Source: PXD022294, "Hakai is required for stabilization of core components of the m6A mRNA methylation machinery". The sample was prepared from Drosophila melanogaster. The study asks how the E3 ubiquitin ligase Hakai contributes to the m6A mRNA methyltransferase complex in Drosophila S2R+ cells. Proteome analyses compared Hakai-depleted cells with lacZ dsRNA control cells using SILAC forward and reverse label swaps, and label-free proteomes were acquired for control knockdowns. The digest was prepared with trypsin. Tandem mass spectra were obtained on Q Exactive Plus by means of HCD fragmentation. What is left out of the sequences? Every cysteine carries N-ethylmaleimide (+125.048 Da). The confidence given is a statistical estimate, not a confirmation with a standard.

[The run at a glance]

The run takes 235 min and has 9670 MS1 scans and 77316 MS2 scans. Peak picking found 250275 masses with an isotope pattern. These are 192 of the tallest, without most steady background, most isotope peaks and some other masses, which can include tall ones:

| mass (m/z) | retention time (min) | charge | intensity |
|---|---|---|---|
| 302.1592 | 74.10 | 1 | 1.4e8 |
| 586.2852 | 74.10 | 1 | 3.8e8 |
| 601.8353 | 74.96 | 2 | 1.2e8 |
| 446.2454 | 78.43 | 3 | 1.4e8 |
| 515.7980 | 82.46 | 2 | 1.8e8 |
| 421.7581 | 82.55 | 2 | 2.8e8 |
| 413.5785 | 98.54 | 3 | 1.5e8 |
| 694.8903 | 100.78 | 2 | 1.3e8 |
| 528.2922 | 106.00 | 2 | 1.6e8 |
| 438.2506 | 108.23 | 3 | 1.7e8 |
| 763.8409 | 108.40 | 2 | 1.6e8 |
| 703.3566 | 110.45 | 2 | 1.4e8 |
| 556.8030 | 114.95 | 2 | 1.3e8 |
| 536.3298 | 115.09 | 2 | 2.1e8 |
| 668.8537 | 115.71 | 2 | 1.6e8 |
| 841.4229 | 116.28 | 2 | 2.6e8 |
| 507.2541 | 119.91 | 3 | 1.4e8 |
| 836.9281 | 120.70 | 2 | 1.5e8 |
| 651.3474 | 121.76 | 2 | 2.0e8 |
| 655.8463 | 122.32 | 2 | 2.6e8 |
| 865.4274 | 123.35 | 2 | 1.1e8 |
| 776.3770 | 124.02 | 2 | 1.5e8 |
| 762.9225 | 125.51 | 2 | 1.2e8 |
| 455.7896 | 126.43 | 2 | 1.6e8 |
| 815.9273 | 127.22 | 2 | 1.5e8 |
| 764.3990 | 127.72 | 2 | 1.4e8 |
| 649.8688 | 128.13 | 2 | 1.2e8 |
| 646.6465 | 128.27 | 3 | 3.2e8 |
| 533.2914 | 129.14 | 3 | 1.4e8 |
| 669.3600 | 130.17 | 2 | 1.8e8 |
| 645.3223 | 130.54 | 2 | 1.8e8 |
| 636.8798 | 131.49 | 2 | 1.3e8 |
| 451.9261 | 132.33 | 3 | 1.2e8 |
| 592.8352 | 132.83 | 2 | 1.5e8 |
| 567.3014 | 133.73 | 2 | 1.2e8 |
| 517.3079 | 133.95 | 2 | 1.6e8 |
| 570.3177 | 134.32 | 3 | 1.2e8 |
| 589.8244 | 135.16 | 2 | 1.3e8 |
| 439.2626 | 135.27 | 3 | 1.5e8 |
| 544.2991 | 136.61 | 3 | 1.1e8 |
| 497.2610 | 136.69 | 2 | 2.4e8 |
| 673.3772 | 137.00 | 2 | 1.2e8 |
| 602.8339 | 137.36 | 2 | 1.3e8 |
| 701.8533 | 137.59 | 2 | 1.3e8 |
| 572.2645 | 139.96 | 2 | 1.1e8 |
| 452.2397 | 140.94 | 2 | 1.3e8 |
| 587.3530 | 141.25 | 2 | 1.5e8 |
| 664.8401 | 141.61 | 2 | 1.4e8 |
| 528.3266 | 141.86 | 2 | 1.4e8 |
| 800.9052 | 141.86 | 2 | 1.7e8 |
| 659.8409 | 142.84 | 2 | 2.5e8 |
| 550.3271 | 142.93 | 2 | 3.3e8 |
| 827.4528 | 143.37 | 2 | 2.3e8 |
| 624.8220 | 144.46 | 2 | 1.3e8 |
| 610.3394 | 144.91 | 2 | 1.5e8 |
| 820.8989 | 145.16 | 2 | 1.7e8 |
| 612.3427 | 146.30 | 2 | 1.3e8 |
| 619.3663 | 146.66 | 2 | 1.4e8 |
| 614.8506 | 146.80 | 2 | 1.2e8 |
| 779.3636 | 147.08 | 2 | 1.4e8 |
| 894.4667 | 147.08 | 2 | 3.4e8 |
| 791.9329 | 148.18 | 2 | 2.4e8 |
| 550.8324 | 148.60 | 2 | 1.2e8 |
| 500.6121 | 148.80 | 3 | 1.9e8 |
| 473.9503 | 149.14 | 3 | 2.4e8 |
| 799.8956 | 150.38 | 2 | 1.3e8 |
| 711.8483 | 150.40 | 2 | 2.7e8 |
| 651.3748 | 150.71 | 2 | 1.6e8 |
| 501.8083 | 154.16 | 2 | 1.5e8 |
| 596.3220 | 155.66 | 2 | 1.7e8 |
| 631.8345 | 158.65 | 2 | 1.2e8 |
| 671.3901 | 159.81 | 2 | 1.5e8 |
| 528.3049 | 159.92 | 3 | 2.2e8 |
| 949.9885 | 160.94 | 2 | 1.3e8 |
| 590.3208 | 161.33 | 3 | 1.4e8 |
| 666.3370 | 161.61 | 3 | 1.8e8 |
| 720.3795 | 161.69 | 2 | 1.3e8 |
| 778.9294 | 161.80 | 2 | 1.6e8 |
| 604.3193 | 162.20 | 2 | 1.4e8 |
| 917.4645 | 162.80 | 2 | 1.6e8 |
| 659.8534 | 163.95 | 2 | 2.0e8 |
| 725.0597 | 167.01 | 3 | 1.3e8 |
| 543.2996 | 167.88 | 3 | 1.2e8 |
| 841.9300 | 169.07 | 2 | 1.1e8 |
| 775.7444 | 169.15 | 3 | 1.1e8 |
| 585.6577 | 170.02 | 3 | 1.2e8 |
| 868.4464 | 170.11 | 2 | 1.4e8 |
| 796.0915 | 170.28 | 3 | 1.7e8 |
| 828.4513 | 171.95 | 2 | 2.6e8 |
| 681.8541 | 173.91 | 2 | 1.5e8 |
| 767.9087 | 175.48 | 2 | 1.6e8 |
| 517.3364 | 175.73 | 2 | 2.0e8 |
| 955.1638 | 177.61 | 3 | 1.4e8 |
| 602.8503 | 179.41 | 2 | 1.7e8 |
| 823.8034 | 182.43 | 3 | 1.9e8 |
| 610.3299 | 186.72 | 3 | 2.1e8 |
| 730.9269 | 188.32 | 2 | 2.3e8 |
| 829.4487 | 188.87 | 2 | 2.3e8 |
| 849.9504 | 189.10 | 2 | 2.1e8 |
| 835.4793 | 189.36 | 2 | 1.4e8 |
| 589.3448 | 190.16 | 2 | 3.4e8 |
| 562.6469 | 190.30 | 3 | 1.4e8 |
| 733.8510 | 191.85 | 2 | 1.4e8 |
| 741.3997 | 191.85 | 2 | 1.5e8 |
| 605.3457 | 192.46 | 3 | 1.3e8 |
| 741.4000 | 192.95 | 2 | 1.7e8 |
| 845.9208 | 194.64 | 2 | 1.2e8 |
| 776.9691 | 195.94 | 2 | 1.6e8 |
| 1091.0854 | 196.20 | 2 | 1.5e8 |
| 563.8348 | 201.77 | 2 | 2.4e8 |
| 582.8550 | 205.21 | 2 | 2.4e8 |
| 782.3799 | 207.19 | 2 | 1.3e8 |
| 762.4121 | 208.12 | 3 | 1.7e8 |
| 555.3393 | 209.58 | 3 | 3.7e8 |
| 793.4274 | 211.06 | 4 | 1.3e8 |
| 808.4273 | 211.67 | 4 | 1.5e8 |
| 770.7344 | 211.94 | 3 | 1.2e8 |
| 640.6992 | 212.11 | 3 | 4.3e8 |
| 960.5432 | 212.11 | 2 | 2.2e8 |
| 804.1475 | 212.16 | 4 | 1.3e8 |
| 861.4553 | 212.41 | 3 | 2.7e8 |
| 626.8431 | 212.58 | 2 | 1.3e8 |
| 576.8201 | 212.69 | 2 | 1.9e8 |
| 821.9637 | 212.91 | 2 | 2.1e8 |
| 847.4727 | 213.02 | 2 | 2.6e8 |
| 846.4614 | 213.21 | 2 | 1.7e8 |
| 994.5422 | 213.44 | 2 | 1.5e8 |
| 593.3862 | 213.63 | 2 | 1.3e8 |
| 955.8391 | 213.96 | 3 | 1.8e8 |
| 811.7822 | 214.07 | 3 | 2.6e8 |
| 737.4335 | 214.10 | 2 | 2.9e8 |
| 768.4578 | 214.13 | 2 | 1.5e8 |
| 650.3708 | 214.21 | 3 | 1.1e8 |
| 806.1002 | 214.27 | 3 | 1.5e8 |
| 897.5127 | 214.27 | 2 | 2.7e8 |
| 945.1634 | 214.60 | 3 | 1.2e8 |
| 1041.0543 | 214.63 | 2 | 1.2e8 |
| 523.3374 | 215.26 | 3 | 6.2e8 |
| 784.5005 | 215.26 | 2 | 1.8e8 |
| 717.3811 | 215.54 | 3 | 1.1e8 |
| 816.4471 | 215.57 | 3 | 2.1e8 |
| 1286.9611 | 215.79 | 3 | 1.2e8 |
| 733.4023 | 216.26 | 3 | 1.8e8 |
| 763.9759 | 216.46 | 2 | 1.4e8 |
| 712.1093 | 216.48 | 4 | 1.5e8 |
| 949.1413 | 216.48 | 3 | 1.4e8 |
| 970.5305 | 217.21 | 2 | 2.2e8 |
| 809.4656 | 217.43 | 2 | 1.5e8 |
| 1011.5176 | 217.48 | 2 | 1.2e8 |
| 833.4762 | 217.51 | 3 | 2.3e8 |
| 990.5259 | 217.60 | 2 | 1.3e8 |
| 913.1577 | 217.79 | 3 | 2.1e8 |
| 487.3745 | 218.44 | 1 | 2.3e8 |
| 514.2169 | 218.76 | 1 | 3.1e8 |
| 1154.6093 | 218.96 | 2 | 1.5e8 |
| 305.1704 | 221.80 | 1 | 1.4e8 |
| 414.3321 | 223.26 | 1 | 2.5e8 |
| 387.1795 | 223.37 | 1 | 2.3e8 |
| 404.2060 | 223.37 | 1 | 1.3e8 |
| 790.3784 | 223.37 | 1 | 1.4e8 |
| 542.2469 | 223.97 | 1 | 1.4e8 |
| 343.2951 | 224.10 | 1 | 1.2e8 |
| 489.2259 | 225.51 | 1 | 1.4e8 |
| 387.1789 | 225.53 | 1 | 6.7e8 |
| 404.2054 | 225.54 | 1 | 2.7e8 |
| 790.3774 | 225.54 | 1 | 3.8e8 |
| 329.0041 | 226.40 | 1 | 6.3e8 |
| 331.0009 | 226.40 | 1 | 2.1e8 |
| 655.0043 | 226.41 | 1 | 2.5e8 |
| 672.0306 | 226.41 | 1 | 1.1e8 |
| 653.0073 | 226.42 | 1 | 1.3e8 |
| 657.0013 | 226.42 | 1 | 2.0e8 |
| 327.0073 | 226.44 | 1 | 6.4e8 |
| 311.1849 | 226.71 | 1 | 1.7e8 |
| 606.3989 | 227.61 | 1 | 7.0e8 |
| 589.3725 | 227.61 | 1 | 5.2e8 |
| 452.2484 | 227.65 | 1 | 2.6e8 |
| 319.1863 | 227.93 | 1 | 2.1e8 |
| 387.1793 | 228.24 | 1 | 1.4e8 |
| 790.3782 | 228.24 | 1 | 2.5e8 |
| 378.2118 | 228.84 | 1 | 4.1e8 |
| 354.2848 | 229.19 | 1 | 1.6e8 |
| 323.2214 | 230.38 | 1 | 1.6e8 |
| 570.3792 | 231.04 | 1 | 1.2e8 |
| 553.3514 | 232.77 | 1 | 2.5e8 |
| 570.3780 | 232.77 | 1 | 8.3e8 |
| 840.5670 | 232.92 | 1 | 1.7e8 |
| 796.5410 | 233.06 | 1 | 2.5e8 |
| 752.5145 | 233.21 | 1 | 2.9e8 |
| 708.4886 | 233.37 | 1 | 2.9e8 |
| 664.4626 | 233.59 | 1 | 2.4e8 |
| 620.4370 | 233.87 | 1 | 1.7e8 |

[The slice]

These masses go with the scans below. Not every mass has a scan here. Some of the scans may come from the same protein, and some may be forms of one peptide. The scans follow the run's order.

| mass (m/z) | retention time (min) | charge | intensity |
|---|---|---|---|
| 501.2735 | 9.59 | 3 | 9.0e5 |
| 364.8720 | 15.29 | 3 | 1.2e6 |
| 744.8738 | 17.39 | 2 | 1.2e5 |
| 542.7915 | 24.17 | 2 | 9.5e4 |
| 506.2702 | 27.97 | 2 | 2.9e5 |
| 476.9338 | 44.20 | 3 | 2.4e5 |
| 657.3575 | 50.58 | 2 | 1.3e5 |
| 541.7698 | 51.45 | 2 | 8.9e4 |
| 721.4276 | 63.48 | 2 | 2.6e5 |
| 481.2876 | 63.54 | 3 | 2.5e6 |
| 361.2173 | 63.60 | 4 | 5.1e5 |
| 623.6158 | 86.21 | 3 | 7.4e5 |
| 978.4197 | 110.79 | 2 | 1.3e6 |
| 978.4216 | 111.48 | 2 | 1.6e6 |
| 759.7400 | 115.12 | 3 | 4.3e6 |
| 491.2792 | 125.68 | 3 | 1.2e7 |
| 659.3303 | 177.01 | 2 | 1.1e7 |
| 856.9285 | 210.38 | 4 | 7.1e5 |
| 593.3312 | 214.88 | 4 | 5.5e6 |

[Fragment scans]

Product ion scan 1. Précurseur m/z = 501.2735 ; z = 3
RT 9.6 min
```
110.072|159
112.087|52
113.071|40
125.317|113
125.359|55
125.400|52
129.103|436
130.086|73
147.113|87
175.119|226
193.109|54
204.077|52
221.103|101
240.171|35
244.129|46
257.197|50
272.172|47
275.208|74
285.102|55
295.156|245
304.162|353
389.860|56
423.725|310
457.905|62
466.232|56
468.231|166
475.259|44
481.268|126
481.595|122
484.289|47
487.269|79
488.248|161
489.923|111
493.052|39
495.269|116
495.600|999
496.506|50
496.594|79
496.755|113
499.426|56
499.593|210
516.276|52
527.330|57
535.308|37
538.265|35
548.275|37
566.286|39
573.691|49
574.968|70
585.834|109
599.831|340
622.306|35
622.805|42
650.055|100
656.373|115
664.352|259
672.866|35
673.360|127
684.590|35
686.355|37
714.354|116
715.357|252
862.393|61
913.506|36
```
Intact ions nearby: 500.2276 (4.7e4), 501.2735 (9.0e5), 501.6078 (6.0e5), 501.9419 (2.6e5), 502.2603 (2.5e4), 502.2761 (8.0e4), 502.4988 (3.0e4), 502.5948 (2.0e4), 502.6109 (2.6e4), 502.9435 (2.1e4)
Possible identities: unknown

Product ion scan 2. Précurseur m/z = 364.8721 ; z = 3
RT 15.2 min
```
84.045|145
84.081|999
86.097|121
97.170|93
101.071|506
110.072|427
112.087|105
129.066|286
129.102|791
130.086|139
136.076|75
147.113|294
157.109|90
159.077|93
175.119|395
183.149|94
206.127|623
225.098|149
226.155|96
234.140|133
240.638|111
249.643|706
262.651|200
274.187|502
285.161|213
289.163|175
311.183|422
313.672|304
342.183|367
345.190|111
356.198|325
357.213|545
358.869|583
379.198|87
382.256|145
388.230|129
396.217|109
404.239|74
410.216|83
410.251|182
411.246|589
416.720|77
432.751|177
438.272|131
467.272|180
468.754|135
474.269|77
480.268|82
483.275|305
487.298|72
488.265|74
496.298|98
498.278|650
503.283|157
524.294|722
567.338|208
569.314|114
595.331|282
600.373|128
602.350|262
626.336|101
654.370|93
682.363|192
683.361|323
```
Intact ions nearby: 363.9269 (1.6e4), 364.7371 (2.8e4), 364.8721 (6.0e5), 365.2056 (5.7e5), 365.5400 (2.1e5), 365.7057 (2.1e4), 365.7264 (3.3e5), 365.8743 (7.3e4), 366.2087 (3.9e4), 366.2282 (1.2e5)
Possible identities:
  RPGVGGASHVR	99%
From: SD06626p (Chro, Q8T9D1)
Peaks accounted for: b6+ at 524.294 | y4++ at 249.643 | y4+ at 498.278 | y3++ at 206.127 | y3+ at 411.246 | parent-H2O+++ at 358.869 | int. GA-CO at 101.071 | y2+ at 274.187 | H immonium at 110.072 | b3+ at 311.183 | y1+ at 175.119 | y7++ at 342.183 | y7+ at 683.361 | y6++ at 313.672 | int. GA at 129.066 | b7+ at 595.331 | y5++ at 285.161 | a7+ at 567.338 | b6++ at 262.651 | b8+ at 682.363 | b4+ at 410.251 | b5+ at 467.272 | b7-H2O++ at 289.163 | int. SH at 225.098 | a4+ at 382.256 | y10++ at 468.754 | b5++ at 234.140 | y5+ at 569.314 | y4-H2O++ at 240.638 | R-NH3 immonium at 112.087 | y6+ at 626.336 | a6+ at 496.298 | a8+ at 654.370 | int. AS at 159.077 | y1-H2O+ at 157.109 | b9++ at 410.216 | y4-H2O+ at 480.268

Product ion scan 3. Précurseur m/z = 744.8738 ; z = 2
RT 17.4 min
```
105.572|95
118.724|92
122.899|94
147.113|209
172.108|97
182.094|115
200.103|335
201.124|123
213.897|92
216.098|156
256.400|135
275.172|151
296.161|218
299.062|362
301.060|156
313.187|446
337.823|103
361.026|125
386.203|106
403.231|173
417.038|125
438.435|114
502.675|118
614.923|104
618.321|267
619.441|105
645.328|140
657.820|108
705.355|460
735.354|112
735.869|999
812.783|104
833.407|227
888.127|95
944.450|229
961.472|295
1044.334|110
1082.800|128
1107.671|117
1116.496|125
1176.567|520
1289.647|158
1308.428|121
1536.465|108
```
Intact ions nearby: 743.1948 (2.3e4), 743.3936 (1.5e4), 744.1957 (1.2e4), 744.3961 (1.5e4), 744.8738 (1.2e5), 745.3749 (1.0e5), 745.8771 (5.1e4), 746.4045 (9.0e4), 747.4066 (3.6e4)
Possible identities:
  QALSQQQSSQQQK	99%
From: SD06626p (Chro, Q8T9D1)
Peaks accounted for: parent-H2O++ at 735.869 | y10+ at 1176.567 | y6+ at 705.355 | b3+ at 313.187 | b2+ at 200.103 | y8+ at 961.472 | y5+ at 618.321 | y8-NH3+ at 944.450 | y7+ at 833.407 | b3-NH3+ at 296.161 | y1+ at 147.113 | y3+ at 403.231 | y11+ at 1289.647 | int. SQ at 216.098 | y2+ at 275.172 | y11++ at 645.328 | int. LS at 201.124 | b2-H2O+ at 182.094 | y3-NH3+ at 386.203 | a2+ at 172.108

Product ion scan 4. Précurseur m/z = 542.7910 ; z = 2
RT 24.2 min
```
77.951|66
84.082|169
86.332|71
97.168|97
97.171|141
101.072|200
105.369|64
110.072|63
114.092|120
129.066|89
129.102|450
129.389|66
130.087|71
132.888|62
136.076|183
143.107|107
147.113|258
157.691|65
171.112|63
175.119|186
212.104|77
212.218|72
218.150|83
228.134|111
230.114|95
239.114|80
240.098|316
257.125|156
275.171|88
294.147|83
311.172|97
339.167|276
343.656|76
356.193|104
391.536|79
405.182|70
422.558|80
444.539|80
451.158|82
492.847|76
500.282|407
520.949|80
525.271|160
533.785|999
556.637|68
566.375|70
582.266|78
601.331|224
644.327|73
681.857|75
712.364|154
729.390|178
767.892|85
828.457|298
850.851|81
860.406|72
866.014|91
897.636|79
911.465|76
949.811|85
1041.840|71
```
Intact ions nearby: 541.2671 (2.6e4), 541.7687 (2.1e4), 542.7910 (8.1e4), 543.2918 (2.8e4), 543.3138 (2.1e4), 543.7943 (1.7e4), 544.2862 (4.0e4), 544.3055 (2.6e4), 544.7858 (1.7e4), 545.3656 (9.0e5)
Possible identities:
  QQVQTPQGAK	99%
From: SD06626p (Chro, Q8T9D1)
Peaks accounted for: parent-H2O++ at 533.785 | y1-H2O+ at 129.102 | y5+ at 500.282 | b2-NH3+ at 240.098 | y8+ at 828.457 | b3-NH3+ at 339.167 | y1+ at 147.113 | y6+ at 601.331 | a1+ at 101.072 | y7+ at 729.390 | K-NH3 immonium at 84.082 | b2+ at 257.125 | y7-NH3+ at 712.364 | int. QV at 228.134 | b3+ at 356.193 | int. QT at 230.114 | int. GA at 129.066 | y3+ at 275.171 | y2+ at 218.150 | b2-H2O+ at 239.114 | int. QT-H2O at 212.104 | y1-NH3+ at 130.087

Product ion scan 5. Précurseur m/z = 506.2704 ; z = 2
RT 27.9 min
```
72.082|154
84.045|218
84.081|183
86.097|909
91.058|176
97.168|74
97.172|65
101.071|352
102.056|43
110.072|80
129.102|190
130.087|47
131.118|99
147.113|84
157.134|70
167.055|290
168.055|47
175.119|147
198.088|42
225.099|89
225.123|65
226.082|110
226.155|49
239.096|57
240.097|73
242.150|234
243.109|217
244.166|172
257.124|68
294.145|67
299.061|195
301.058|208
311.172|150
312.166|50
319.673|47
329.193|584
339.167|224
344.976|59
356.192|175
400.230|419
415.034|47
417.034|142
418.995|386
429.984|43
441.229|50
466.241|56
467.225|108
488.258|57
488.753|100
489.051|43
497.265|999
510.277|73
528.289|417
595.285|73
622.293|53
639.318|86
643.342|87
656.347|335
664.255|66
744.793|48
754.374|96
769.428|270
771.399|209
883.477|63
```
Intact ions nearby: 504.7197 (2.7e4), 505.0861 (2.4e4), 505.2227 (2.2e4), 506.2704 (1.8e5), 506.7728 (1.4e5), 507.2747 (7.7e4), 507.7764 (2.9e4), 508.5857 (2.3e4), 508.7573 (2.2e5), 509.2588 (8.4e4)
Possible identities:
  QNLQQAPGR	99%
From: SD06626p (Chro, Q8T9D1)
Peaks accounted for: parent-H2O++ at 497.265 | L/I immonium at 86.097 | y3+ at 329.193 | y4+ at 400.230 | y5+ at 528.289 | a1+ at 101.071 | y6+ at 656.347 | y7+ at 769.428 | int. LQ at 242.150 | b3-NH3+ at 339.167 | Q-NH3 immonium at 84.045 | b2+ at 243.109 | b3+ at 356.192 | y1+ at 175.119 | b2-NH3+ at 226.082 | b4-NH3+ at 467.225 | b2-H2O+ at 225.099 | y6-NH3+ at 639.318 | b5-NH3+ at 595.285 | int. QQ at 257.124 | y8+ at 883.477 | b4-H2O+ at 466.241 | y3-NH3+ at 312.166

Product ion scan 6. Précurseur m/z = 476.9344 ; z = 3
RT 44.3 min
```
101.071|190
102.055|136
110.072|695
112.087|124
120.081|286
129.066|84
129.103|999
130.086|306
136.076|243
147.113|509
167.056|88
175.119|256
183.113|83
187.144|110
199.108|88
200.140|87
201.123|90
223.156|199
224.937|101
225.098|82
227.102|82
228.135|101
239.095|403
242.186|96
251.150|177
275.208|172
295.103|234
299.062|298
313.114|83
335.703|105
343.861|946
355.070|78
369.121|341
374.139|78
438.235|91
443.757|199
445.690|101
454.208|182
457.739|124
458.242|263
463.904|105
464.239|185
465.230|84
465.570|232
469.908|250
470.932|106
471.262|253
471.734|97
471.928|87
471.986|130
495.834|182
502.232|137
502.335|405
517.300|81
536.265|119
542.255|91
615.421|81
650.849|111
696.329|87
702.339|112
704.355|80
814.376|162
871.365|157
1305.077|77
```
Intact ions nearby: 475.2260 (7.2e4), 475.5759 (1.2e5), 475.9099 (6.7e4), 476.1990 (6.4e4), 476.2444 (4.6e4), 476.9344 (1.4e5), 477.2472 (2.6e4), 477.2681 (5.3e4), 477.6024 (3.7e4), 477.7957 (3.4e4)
Possible identities:
  KPEM(ox)PNTINLKK	90%
From: SD06626p (Chro, Q8T9D1)
Peaks accounted for: y1-H2O+ at 129.103 | y1+ at 147.113 | y4+ at 502.335 | y1-NH3+ at 130.086 | parent-NH3+++ at 471.262 | b8++ at 464.239 | y2+ at 275.208 | b7+ at 814.376 | b4+ at 502.232 | E immonium at 102.055 | y11++ at 650.849 | parent-H2O+++ at 470.932 | b4-CH4SO+ at 438.235 | y5+ at 615.421

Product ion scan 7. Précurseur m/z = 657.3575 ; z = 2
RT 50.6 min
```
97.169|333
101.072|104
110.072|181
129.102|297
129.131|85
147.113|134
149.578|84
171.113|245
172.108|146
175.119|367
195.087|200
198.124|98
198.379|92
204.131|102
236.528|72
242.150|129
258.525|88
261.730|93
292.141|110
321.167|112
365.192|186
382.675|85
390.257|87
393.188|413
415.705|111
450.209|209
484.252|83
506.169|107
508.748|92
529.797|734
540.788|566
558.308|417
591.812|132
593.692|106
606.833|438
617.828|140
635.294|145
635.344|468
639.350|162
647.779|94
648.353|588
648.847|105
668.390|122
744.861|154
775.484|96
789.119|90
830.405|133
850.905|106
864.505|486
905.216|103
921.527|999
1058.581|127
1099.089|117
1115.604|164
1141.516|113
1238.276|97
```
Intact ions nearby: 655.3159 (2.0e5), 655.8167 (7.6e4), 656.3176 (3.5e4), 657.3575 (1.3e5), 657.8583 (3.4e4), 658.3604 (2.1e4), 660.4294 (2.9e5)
Possible identities:
  TPGHGPVTAALHR	99%
From: SD06626p (Chro, Q8T9D1)
Peaks accounted for: y9+ at 921.527 | y10++ at 529.797 | parent-H2O++ at 648.353 | y8+ at 864.505 | y12++ at 606.833 | y11++ at 558.308 | b4+ at 393.188 | y1+ at 175.119 | a2+ at 171.113 | b5+ at 450.209 | int. GH at 195.087 | b8-H2O++ at 365.192 | H immonium at 110.072 | y11+ at 1115.604 | y10+ at 1058.581 | y6+ at 668.390 | int. PGH at 292.141 | parent-NH3++ at 648.847

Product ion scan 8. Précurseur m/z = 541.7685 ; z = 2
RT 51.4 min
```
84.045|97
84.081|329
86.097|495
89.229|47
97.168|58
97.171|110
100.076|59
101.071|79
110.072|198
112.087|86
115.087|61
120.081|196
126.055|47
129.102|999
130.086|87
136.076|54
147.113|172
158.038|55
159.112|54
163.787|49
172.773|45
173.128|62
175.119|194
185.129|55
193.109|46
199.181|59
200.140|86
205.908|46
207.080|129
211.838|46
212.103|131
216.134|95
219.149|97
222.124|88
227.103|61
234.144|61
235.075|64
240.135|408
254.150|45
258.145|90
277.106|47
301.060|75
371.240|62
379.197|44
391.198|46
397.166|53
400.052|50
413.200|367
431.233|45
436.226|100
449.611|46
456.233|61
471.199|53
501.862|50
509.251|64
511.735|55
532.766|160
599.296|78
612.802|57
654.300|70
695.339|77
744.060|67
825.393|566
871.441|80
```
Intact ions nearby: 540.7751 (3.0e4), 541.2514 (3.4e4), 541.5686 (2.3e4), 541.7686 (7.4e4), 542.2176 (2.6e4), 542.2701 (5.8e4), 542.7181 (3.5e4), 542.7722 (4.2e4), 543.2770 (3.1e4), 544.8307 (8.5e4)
Possible identities:
  EKPECPVR	35%
From: SD06626p (Chro, Q8T9D1), if the peptide is right
Peaks accounted for: y6+ at 825.393 | b2-H2O+ at 240.135 | y6++ at 413.200 | K-NH3 immonium at 84.081 | y1+ at 175.119 | parent-H2O++ at 532.766 | E-H2O immonium at 84.045 | b2+ at 258.145 | R-NH3 immonium at 112.087 | y4+ at 599.296 | y3+ at 371.240

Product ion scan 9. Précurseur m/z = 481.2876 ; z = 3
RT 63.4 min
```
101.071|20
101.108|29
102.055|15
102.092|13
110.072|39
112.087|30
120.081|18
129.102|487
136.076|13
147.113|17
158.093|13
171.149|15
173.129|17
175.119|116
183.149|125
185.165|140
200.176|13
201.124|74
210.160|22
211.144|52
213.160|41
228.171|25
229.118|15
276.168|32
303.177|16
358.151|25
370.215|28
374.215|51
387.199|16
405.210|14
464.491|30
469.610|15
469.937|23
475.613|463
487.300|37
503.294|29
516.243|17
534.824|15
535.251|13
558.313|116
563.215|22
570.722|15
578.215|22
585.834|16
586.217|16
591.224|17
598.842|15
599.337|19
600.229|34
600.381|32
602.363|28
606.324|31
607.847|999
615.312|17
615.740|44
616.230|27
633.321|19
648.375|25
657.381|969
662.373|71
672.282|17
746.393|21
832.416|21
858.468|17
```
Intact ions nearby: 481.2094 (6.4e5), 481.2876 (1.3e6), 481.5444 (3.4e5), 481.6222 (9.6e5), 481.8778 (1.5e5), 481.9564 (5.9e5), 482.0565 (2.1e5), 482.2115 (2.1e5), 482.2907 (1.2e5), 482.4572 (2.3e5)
Possible identities:
  KVVTREELLAQR	99%
From: SD06626p (Chro, Q8T9D1)
Peaks accounted for: y10++ at 607.847 | y11++ at 657.381 | parent-NH3+++ at 475.613 | y1+ at 175.119 | y9++ at 558.313 | int. VT at 201.124 | b2-NH3+ at 211.144 | y3+ at 374.215 | y4+ at 487.300 | y5+ at 600.381 | R-NH3 immonium at 112.087 | a1+ at 101.108 | b2+ at 228.171 | y11-H2O++ at 648.375 | b2-H2O+ at 210.160 | Q immonium at 101.071 | y10-NH3++ at 599.337 | int. VT-CO at 173.129 | int. TREE at 516.243 | y7+ at 858.468 | int. TRE at 387.199 | y2+ at 303.177 | b9++ at 534.824 | y10-H2O++ at 598.842 | E immonium at 102.055 | a2+ at 200.176 | y1-NH3+ at 158.093

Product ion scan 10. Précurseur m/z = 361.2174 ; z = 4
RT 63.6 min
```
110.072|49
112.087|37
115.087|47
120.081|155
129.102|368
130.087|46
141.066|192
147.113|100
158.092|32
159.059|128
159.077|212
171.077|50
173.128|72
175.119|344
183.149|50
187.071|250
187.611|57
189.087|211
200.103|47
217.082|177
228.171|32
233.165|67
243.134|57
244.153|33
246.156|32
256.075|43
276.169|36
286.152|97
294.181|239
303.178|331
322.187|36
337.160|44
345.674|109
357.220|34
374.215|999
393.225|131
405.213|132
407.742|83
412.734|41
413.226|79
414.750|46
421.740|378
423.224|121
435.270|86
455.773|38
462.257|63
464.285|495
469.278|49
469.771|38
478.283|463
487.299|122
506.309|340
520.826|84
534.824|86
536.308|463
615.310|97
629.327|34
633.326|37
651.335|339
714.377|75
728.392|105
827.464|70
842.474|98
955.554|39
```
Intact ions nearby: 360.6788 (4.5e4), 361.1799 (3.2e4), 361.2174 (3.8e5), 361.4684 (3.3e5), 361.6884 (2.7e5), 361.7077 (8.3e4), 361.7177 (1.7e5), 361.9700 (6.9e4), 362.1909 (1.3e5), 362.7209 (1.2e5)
The same neutral mass as scan 9, in a different charge state and at about the same time. Shared peaks include scan 9's b2+, b9++, y1+, y2+, y3+ and y4+.
Possible identities:
  KVVTREELLAQR	99%
From: SD06626p (Chro, Q8T9D1)
Peaks accounted for: y3+ at 374.215 | b8++ at 478.283 | b7++ at 421.740 | y1+ at 175.119 | y2+ at 303.178 | y4+ at 487.299 | b7+ at 842.474 | y2-NH3+ at 286.152 | b9++ at 534.824 | b7-NH3++ at 413.226 | y3++ at 187.611 | b8-H2O++ at 469.278 | b7-H2O++ at 412.734 | b8+ at 955.554 | b8-NH3++ at 469.771 | R-NH3 immonium at 112.087 | b6++ at 357.220 | y4++ at 244.153 | y1-NH3+ at 158.092 | b2+ at 228.171

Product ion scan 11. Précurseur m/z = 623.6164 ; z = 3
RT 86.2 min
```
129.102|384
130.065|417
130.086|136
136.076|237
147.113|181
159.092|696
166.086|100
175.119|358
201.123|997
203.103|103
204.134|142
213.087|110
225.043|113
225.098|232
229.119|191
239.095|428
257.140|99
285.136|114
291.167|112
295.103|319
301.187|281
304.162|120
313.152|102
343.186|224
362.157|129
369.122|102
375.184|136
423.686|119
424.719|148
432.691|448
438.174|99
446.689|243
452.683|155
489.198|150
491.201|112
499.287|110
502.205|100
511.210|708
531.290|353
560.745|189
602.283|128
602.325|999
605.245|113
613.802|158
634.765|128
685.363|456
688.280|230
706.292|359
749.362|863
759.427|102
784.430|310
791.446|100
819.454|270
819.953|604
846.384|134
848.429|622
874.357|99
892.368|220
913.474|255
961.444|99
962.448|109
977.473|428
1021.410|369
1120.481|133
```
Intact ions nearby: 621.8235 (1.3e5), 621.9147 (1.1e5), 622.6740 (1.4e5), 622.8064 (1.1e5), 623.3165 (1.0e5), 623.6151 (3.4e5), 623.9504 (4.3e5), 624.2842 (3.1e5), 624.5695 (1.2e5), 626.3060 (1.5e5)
Possible identities:
  SHHENTWEVM(ox)ANLER	99%
From: SD06626p (Chro, Q8T9D1)
Peaks accounted for: y5+ at 602.325 | int. EV-CO at 201.123 | y6+ at 749.362 | b8++ at 511.210 | W immonium at 159.092 | y7+ at 848.429 | y6-CH4SO+ at 685.363 | y8+ at 977.473 | b8+ at 1021.410 | b6+ at 706.292 | y1+ at 175.119 | y4+ at 531.290 | y7-CH4SO+ at 784.430 | y8-CH4SO+ at 913.474 | b7++ at 446.689 | b2+ at 225.098 | b6-H2O+ at 688.280 | y6-CH4SO++ at 343.186 | b7+ at 892.368 | int. EV at 229.119 | b9++ at 560.745 | y7++ at 424.719 | y6++ at 375.184 | b9+ at 1120.481 | b3+ at 362.157 | parent-CH4SO+++ at 602.283 | y2+ at 304.162 | b5+ at 605.245 | b4+ at 491.201 | b8-H2O++ at 502.205 | y4-H2O++ at 257.140 | b7-NH3++ at 438.174 | b7-H2O+ at 874.357

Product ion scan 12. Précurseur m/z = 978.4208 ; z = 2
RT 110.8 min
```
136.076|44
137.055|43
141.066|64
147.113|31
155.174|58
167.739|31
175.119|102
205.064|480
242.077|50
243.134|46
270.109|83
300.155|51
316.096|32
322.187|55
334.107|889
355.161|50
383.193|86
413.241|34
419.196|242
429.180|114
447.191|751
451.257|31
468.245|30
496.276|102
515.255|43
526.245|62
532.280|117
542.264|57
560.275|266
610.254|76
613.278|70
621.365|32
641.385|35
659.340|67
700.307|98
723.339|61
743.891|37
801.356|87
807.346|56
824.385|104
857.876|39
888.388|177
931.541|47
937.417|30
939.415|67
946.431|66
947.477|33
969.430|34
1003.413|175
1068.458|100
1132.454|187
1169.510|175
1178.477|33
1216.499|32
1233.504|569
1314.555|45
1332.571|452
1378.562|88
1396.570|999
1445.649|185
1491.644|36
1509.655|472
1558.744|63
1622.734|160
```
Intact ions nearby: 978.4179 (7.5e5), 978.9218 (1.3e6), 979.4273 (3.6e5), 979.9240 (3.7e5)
Possible identities:
  M(ox)GEIIYTEDSTSSGM(ox)FR	99%
From: SD06626p (Chro, Q8T9D1)
Peaks accounted for: y12+ at 1396.570 | b3+ at 334.107 | b4+ at 447.191 | y11+ at 1233.504 | b2+ at 205.064 | y13+ at 1509.655 | y12-CH4SO+ at 1332.571 | b5+ at 560.275 | a4+ at 419.196 | y10+ at 1132.454 | y13-CH4SO+ at 1445.649 | y8+ at 888.388 | y11-CH4SO+ at 1169.510 | y9+ at 1003.413 | y14+ at 1622.734 | a5+ at 532.280 | b4-H2O+ at 429.180 | b7+ at 824.385 | y1+ at 175.119 | b5-CH4SO+ at 496.276 | b9+ at 1068.458 | y6+ at 700.307 | y12-H2O+ at 1378.562 | y7+ at 801.356 | b4-CH4SO+ at 383.193 | b3-CH4SO+ at 270.109 | y5+ at 613.278 | y9-CH4SO+ at 939.415 | b6-CH4SO+ at 659.340 | b2-CH4SO+ at 141.066 | y14-CH4SO+ at 1558.744 | y4+ at 526.245 | b6+ at 723.339 | b5-H2O+ at 542.264 | y2+ at 322.187 | int. GEI at 300.155 | int. EI at 243.134 | Y immonium at 136.076 | y13-H2O+ at 1491.644 | int. GEII at 413.241 | b3-H2O+ at 316.096

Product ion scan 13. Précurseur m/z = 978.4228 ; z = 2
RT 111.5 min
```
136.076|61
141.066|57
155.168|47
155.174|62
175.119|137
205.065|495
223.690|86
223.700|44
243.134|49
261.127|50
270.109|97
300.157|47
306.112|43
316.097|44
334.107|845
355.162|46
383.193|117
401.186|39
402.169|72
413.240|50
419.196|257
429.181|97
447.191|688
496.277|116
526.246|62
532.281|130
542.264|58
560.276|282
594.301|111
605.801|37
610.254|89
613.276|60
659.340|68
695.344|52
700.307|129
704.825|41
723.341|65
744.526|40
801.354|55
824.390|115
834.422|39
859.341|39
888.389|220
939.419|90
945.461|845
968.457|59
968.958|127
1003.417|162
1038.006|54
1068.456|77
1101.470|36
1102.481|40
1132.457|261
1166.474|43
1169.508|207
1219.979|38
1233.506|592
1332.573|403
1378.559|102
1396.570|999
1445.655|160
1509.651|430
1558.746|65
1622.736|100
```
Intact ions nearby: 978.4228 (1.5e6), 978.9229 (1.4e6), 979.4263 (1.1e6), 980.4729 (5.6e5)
The same precursor as scan 12. Shared peaks include that scan's y7+, y8+, y9+, y10+, y11+, y12+, y13+ and y14+.
Possible identities:
  M(ox)GEIIYTEDSTSSGM(ox)FR	99%
From: SD06626p (Chro, Q8T9D1)
Peaks accounted for: y12+ at 1396.570 | b3+ at 334.107 | b4+ at 447.191 | y11+ at 1233.506 | b2+ at 205.065 | y13+ at 1509.651 | y12-CH4SO+ at 1332.573 | b5+ at 560.276 | y10+ at 1132.457 | a4+ at 419.196 | y8+ at 888.389 | y11-CH4SO+ at 1169.508 | y9+ at 1003.417 | y13-CH4SO+ at 1445.655 | y1+ at 175.119 | a5+ at 532.281 | y6+ at 700.307 | b4-CH4SO+ at 383.193 | b5-CH4SO+ at 496.277 | b7+ at 824.390 | y12-H2O+ at 1378.559 | y14+ at 1622.736 | b3-CH4SO+ at 270.109 | b4-H2O+ at 429.181 | y9-CH4SO+ at 939.419 | b9+ at 1068.456 | b6-CH4SO+ at 659.340 | b6+ at 723.341 | y14-CH4SO+ at 1558.746 | y4+ at 526.246 | Y immonium at 136.076 | y5+ at 613.276 | b5-H2O+ at 542.264 | b2-CH4SO+ at 141.066 | y7+ at 801.354 | a6+ at 695.344 | int. GEII at 413.240 | int. EI at 243.134 | int. GEI at 300.157 | b3-H2O+ at 316.097 | a3+ at 306.112

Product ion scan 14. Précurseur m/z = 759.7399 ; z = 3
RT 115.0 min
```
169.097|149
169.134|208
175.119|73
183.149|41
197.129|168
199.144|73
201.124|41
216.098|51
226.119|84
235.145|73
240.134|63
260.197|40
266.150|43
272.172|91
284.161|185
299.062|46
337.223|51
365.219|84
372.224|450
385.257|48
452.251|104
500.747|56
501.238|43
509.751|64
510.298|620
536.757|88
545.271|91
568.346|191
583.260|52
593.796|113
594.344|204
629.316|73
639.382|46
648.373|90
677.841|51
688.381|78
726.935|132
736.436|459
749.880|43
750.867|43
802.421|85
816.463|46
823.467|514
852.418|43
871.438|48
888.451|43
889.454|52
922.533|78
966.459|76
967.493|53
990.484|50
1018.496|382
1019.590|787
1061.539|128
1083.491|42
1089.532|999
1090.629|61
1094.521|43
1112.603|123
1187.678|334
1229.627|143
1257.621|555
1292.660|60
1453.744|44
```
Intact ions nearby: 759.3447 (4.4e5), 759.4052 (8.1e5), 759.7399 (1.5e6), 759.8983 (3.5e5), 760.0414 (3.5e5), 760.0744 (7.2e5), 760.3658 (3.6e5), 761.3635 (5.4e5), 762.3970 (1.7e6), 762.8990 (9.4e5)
Possible identities:
  GVFRVENSEAPAPVSPAPVPQK isolated at M+1	99%
From: SD06626p (Chro, Q8T9D1)
Peaks accounted for: b10+ at 1089.532 | y10+ at 1019.590 | y10++ at 510.298 | b12+ at 1257.621 | y8+ at 823.467 | y7+ at 736.436 | y3+ at 372.224 | b9+ at 1018.496 | y12+ at 1187.678 | int. PV-CO at 169.134 | y12++ at 594.344 | y5+ at 568.346 | int. PVS at 284.161 | int. PV at 197.129 | int. AP at 169.097 | a12+ at 1229.627 | a10+ at 1061.539 | b11++ at 593.796 | int. PAPVS at 452.251 | b10++ at 545.271 | b10-NH3++ at 536.757 | b7+ at 802.421 | int. PAPV at 365.219 | int. PQ at 226.119 | b6+ at 688.381 | y9+ at 922.533 | b12++ at 629.316 | b9++ at 509.751 | int. APA at 240.134 | y11+ at 1090.629 | b9-H2O++ at 500.747 | b8+ at 889.454 | b13++ at 677.841 | b8-H2O+ at 871.438 | y6+ at 639.382 | b14+ at 1453.744 | int. PAP at 266.150 | b9-NH3++ at 501.238

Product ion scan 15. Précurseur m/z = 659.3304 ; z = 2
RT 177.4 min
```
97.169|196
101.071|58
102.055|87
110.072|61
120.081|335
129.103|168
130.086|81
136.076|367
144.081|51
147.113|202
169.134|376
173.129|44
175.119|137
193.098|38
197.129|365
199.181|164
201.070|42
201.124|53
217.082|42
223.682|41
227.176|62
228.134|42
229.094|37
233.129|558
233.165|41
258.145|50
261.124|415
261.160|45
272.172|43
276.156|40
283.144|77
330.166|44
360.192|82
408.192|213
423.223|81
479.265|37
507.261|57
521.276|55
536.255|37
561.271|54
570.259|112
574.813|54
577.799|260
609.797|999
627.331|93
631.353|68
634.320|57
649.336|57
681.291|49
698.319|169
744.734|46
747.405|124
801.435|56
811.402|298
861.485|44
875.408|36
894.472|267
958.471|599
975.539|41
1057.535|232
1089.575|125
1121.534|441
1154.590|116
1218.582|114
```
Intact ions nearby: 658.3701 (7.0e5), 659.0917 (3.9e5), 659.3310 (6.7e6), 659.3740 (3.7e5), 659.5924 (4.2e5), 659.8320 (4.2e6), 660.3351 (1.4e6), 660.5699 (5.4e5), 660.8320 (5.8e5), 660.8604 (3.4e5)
Possible identities:
  VPYFLQM(ox)FEK	99%
From: SD06626p (Chro, Q8T9D1)
Peaks accounted for: y9++ at 609.797 | y7+ at 958.471 | int. PY-CO at 233.129 | y8+ at 1121.534 | int. PY at 261.124 | a2+ at 169.134 | Y immonium at 136.076 | b2+ at 197.129 | F immonium at 120.081 | y6+ at 811.402 | y7-CH4SO+ at 894.472 | y9-CH4SO++ at 577.799 | y8-CH4SO+ at 1057.535 | int. PYF at 408.192 | y1+ at 147.113 | y5+ at 698.319 | y1-H2O+ at 129.103 | y6-CH4SO+ at 747.405 | y9-CH4SO+ at 1154.590 | y9+ at 1218.582 | y4+ at 570.259 | parent-CH4SO++ at 627.331 | E immonium at 102.055 | b3+ at 360.192 | y1-NH3+ at 130.086 | y3+ at 423.223 | Q immonium at 101.071 | y5-CH4SO+ at 634.320 | b4+ at 507.261 | int. PYFLQ at 649.336 | int. PYFL at 521.276 | y8++ at 561.271 | y2-H2O+ at 258.145 | y5-NH3+ at 681.291 | int. FL at 261.160 | int. FL-CO at 233.165 | y2+ at 276.156 | int. FLQM(ox) at 536.255 | a4+ at 479.265

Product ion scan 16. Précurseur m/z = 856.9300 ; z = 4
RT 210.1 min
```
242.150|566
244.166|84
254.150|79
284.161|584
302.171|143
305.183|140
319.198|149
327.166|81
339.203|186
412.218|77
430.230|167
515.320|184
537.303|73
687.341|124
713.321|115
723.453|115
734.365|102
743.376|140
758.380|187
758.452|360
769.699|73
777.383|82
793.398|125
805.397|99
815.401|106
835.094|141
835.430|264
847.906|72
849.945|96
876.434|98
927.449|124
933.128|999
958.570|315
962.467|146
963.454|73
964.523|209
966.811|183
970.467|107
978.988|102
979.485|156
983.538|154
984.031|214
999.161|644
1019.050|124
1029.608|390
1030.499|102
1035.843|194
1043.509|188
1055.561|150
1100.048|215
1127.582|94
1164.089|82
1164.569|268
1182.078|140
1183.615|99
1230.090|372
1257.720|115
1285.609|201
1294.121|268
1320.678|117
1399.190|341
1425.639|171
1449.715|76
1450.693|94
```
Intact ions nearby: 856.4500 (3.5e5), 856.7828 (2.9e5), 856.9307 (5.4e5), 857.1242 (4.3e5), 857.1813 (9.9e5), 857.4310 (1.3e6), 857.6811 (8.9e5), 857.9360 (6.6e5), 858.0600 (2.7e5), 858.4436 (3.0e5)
Possible identities:
  STIQPTPLQMELEEEIHQHQAQLCPITGK	99%
From: SD06626p (Chro, Q8T9D1)
Peaks accounted for: y23+++ at 933.128 | y25+++ at 999.161 | b3-H2O+ at 284.161 | int. IQ at 242.150 | y20++ at 1230.090 | y23++ at 1399.190 | y21++ at 1294.121 | y19++ at 1164.569 | y18++ at 1100.048 | y21-NH3++ at 1285.609 | y17++ at 1043.509 | int. IQP at 339.203 | y5+ at 515.320 | y24+++ at 966.811 | b4+ at 430.230 | y16++ iso1 at 979.485 | y9+ at 1055.561 | b3+ at 302.171 | y6+ at 743.376 | y3+ at 305.183 | y13++ at 793.398 | y11+ at 1320.678 | y16-NH3++ at 970.467 | y16++ at 978.988 | y10+ at 1183.615 | y14++ at 849.945 | int. QPT at 327.166 | b4-H2O+ at 412.218 | y24++ at 1449.715 | int. PTPLQ at 537.303

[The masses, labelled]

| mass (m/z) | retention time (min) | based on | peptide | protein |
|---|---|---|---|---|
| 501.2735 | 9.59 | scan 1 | unknown | - |
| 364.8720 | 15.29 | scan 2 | RPGVGGASHVR | Chro |
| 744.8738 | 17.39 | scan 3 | QALSQQQSSQQQK | Chro |
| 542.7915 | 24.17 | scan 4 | QQVQTPQGAK | Chro |
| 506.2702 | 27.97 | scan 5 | QNLQQAPGR | Chro |
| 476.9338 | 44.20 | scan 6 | KPEM(ox)PNTINLKK | Chro |
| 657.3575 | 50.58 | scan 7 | TPGHGPVTAALHR | Chro |
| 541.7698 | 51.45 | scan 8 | EKPECPVR (only a guess) | Chro, if the peptide is right |
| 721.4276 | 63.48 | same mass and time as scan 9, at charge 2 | KVVTREELLAQR | Chro |
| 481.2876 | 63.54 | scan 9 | KVVTREELLAQR | Chro |
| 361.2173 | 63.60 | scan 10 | KVVTREELLAQR | Chro |
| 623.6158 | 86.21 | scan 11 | SHHENTWEVM(ox)ANLER | Chro |
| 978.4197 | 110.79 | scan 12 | M(ox)GEIIYTEDSTSSGM(ox)FR | Chro |
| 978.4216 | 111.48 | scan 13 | M(ox)GEIIYTEDSTSSGM(ox)FR | Chro |
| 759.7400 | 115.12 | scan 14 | GVFRVENSEAPAPVSPAPVPQK isolated at M+1 | Chro |
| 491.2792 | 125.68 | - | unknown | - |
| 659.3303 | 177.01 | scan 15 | VPYFLQM(ox)FEK | Chro |
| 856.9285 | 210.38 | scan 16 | STIQPTPLQMELEEEIHQHQAQLCPITGK | Chro |
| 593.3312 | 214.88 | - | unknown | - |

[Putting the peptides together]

- Scans 2, 3, 4, 5, 6, 7, 9, 10, 11, 12, 13, 14, 15 and 16: 12 peptides of SD06626p (Chro, Q8T9D1). These scans cover residues 248-272, 446-474, 495-516, 555-587, 607-616, 638-649, 657-669 and 681-709 of its 926 residues. Scan 8 may belong here too.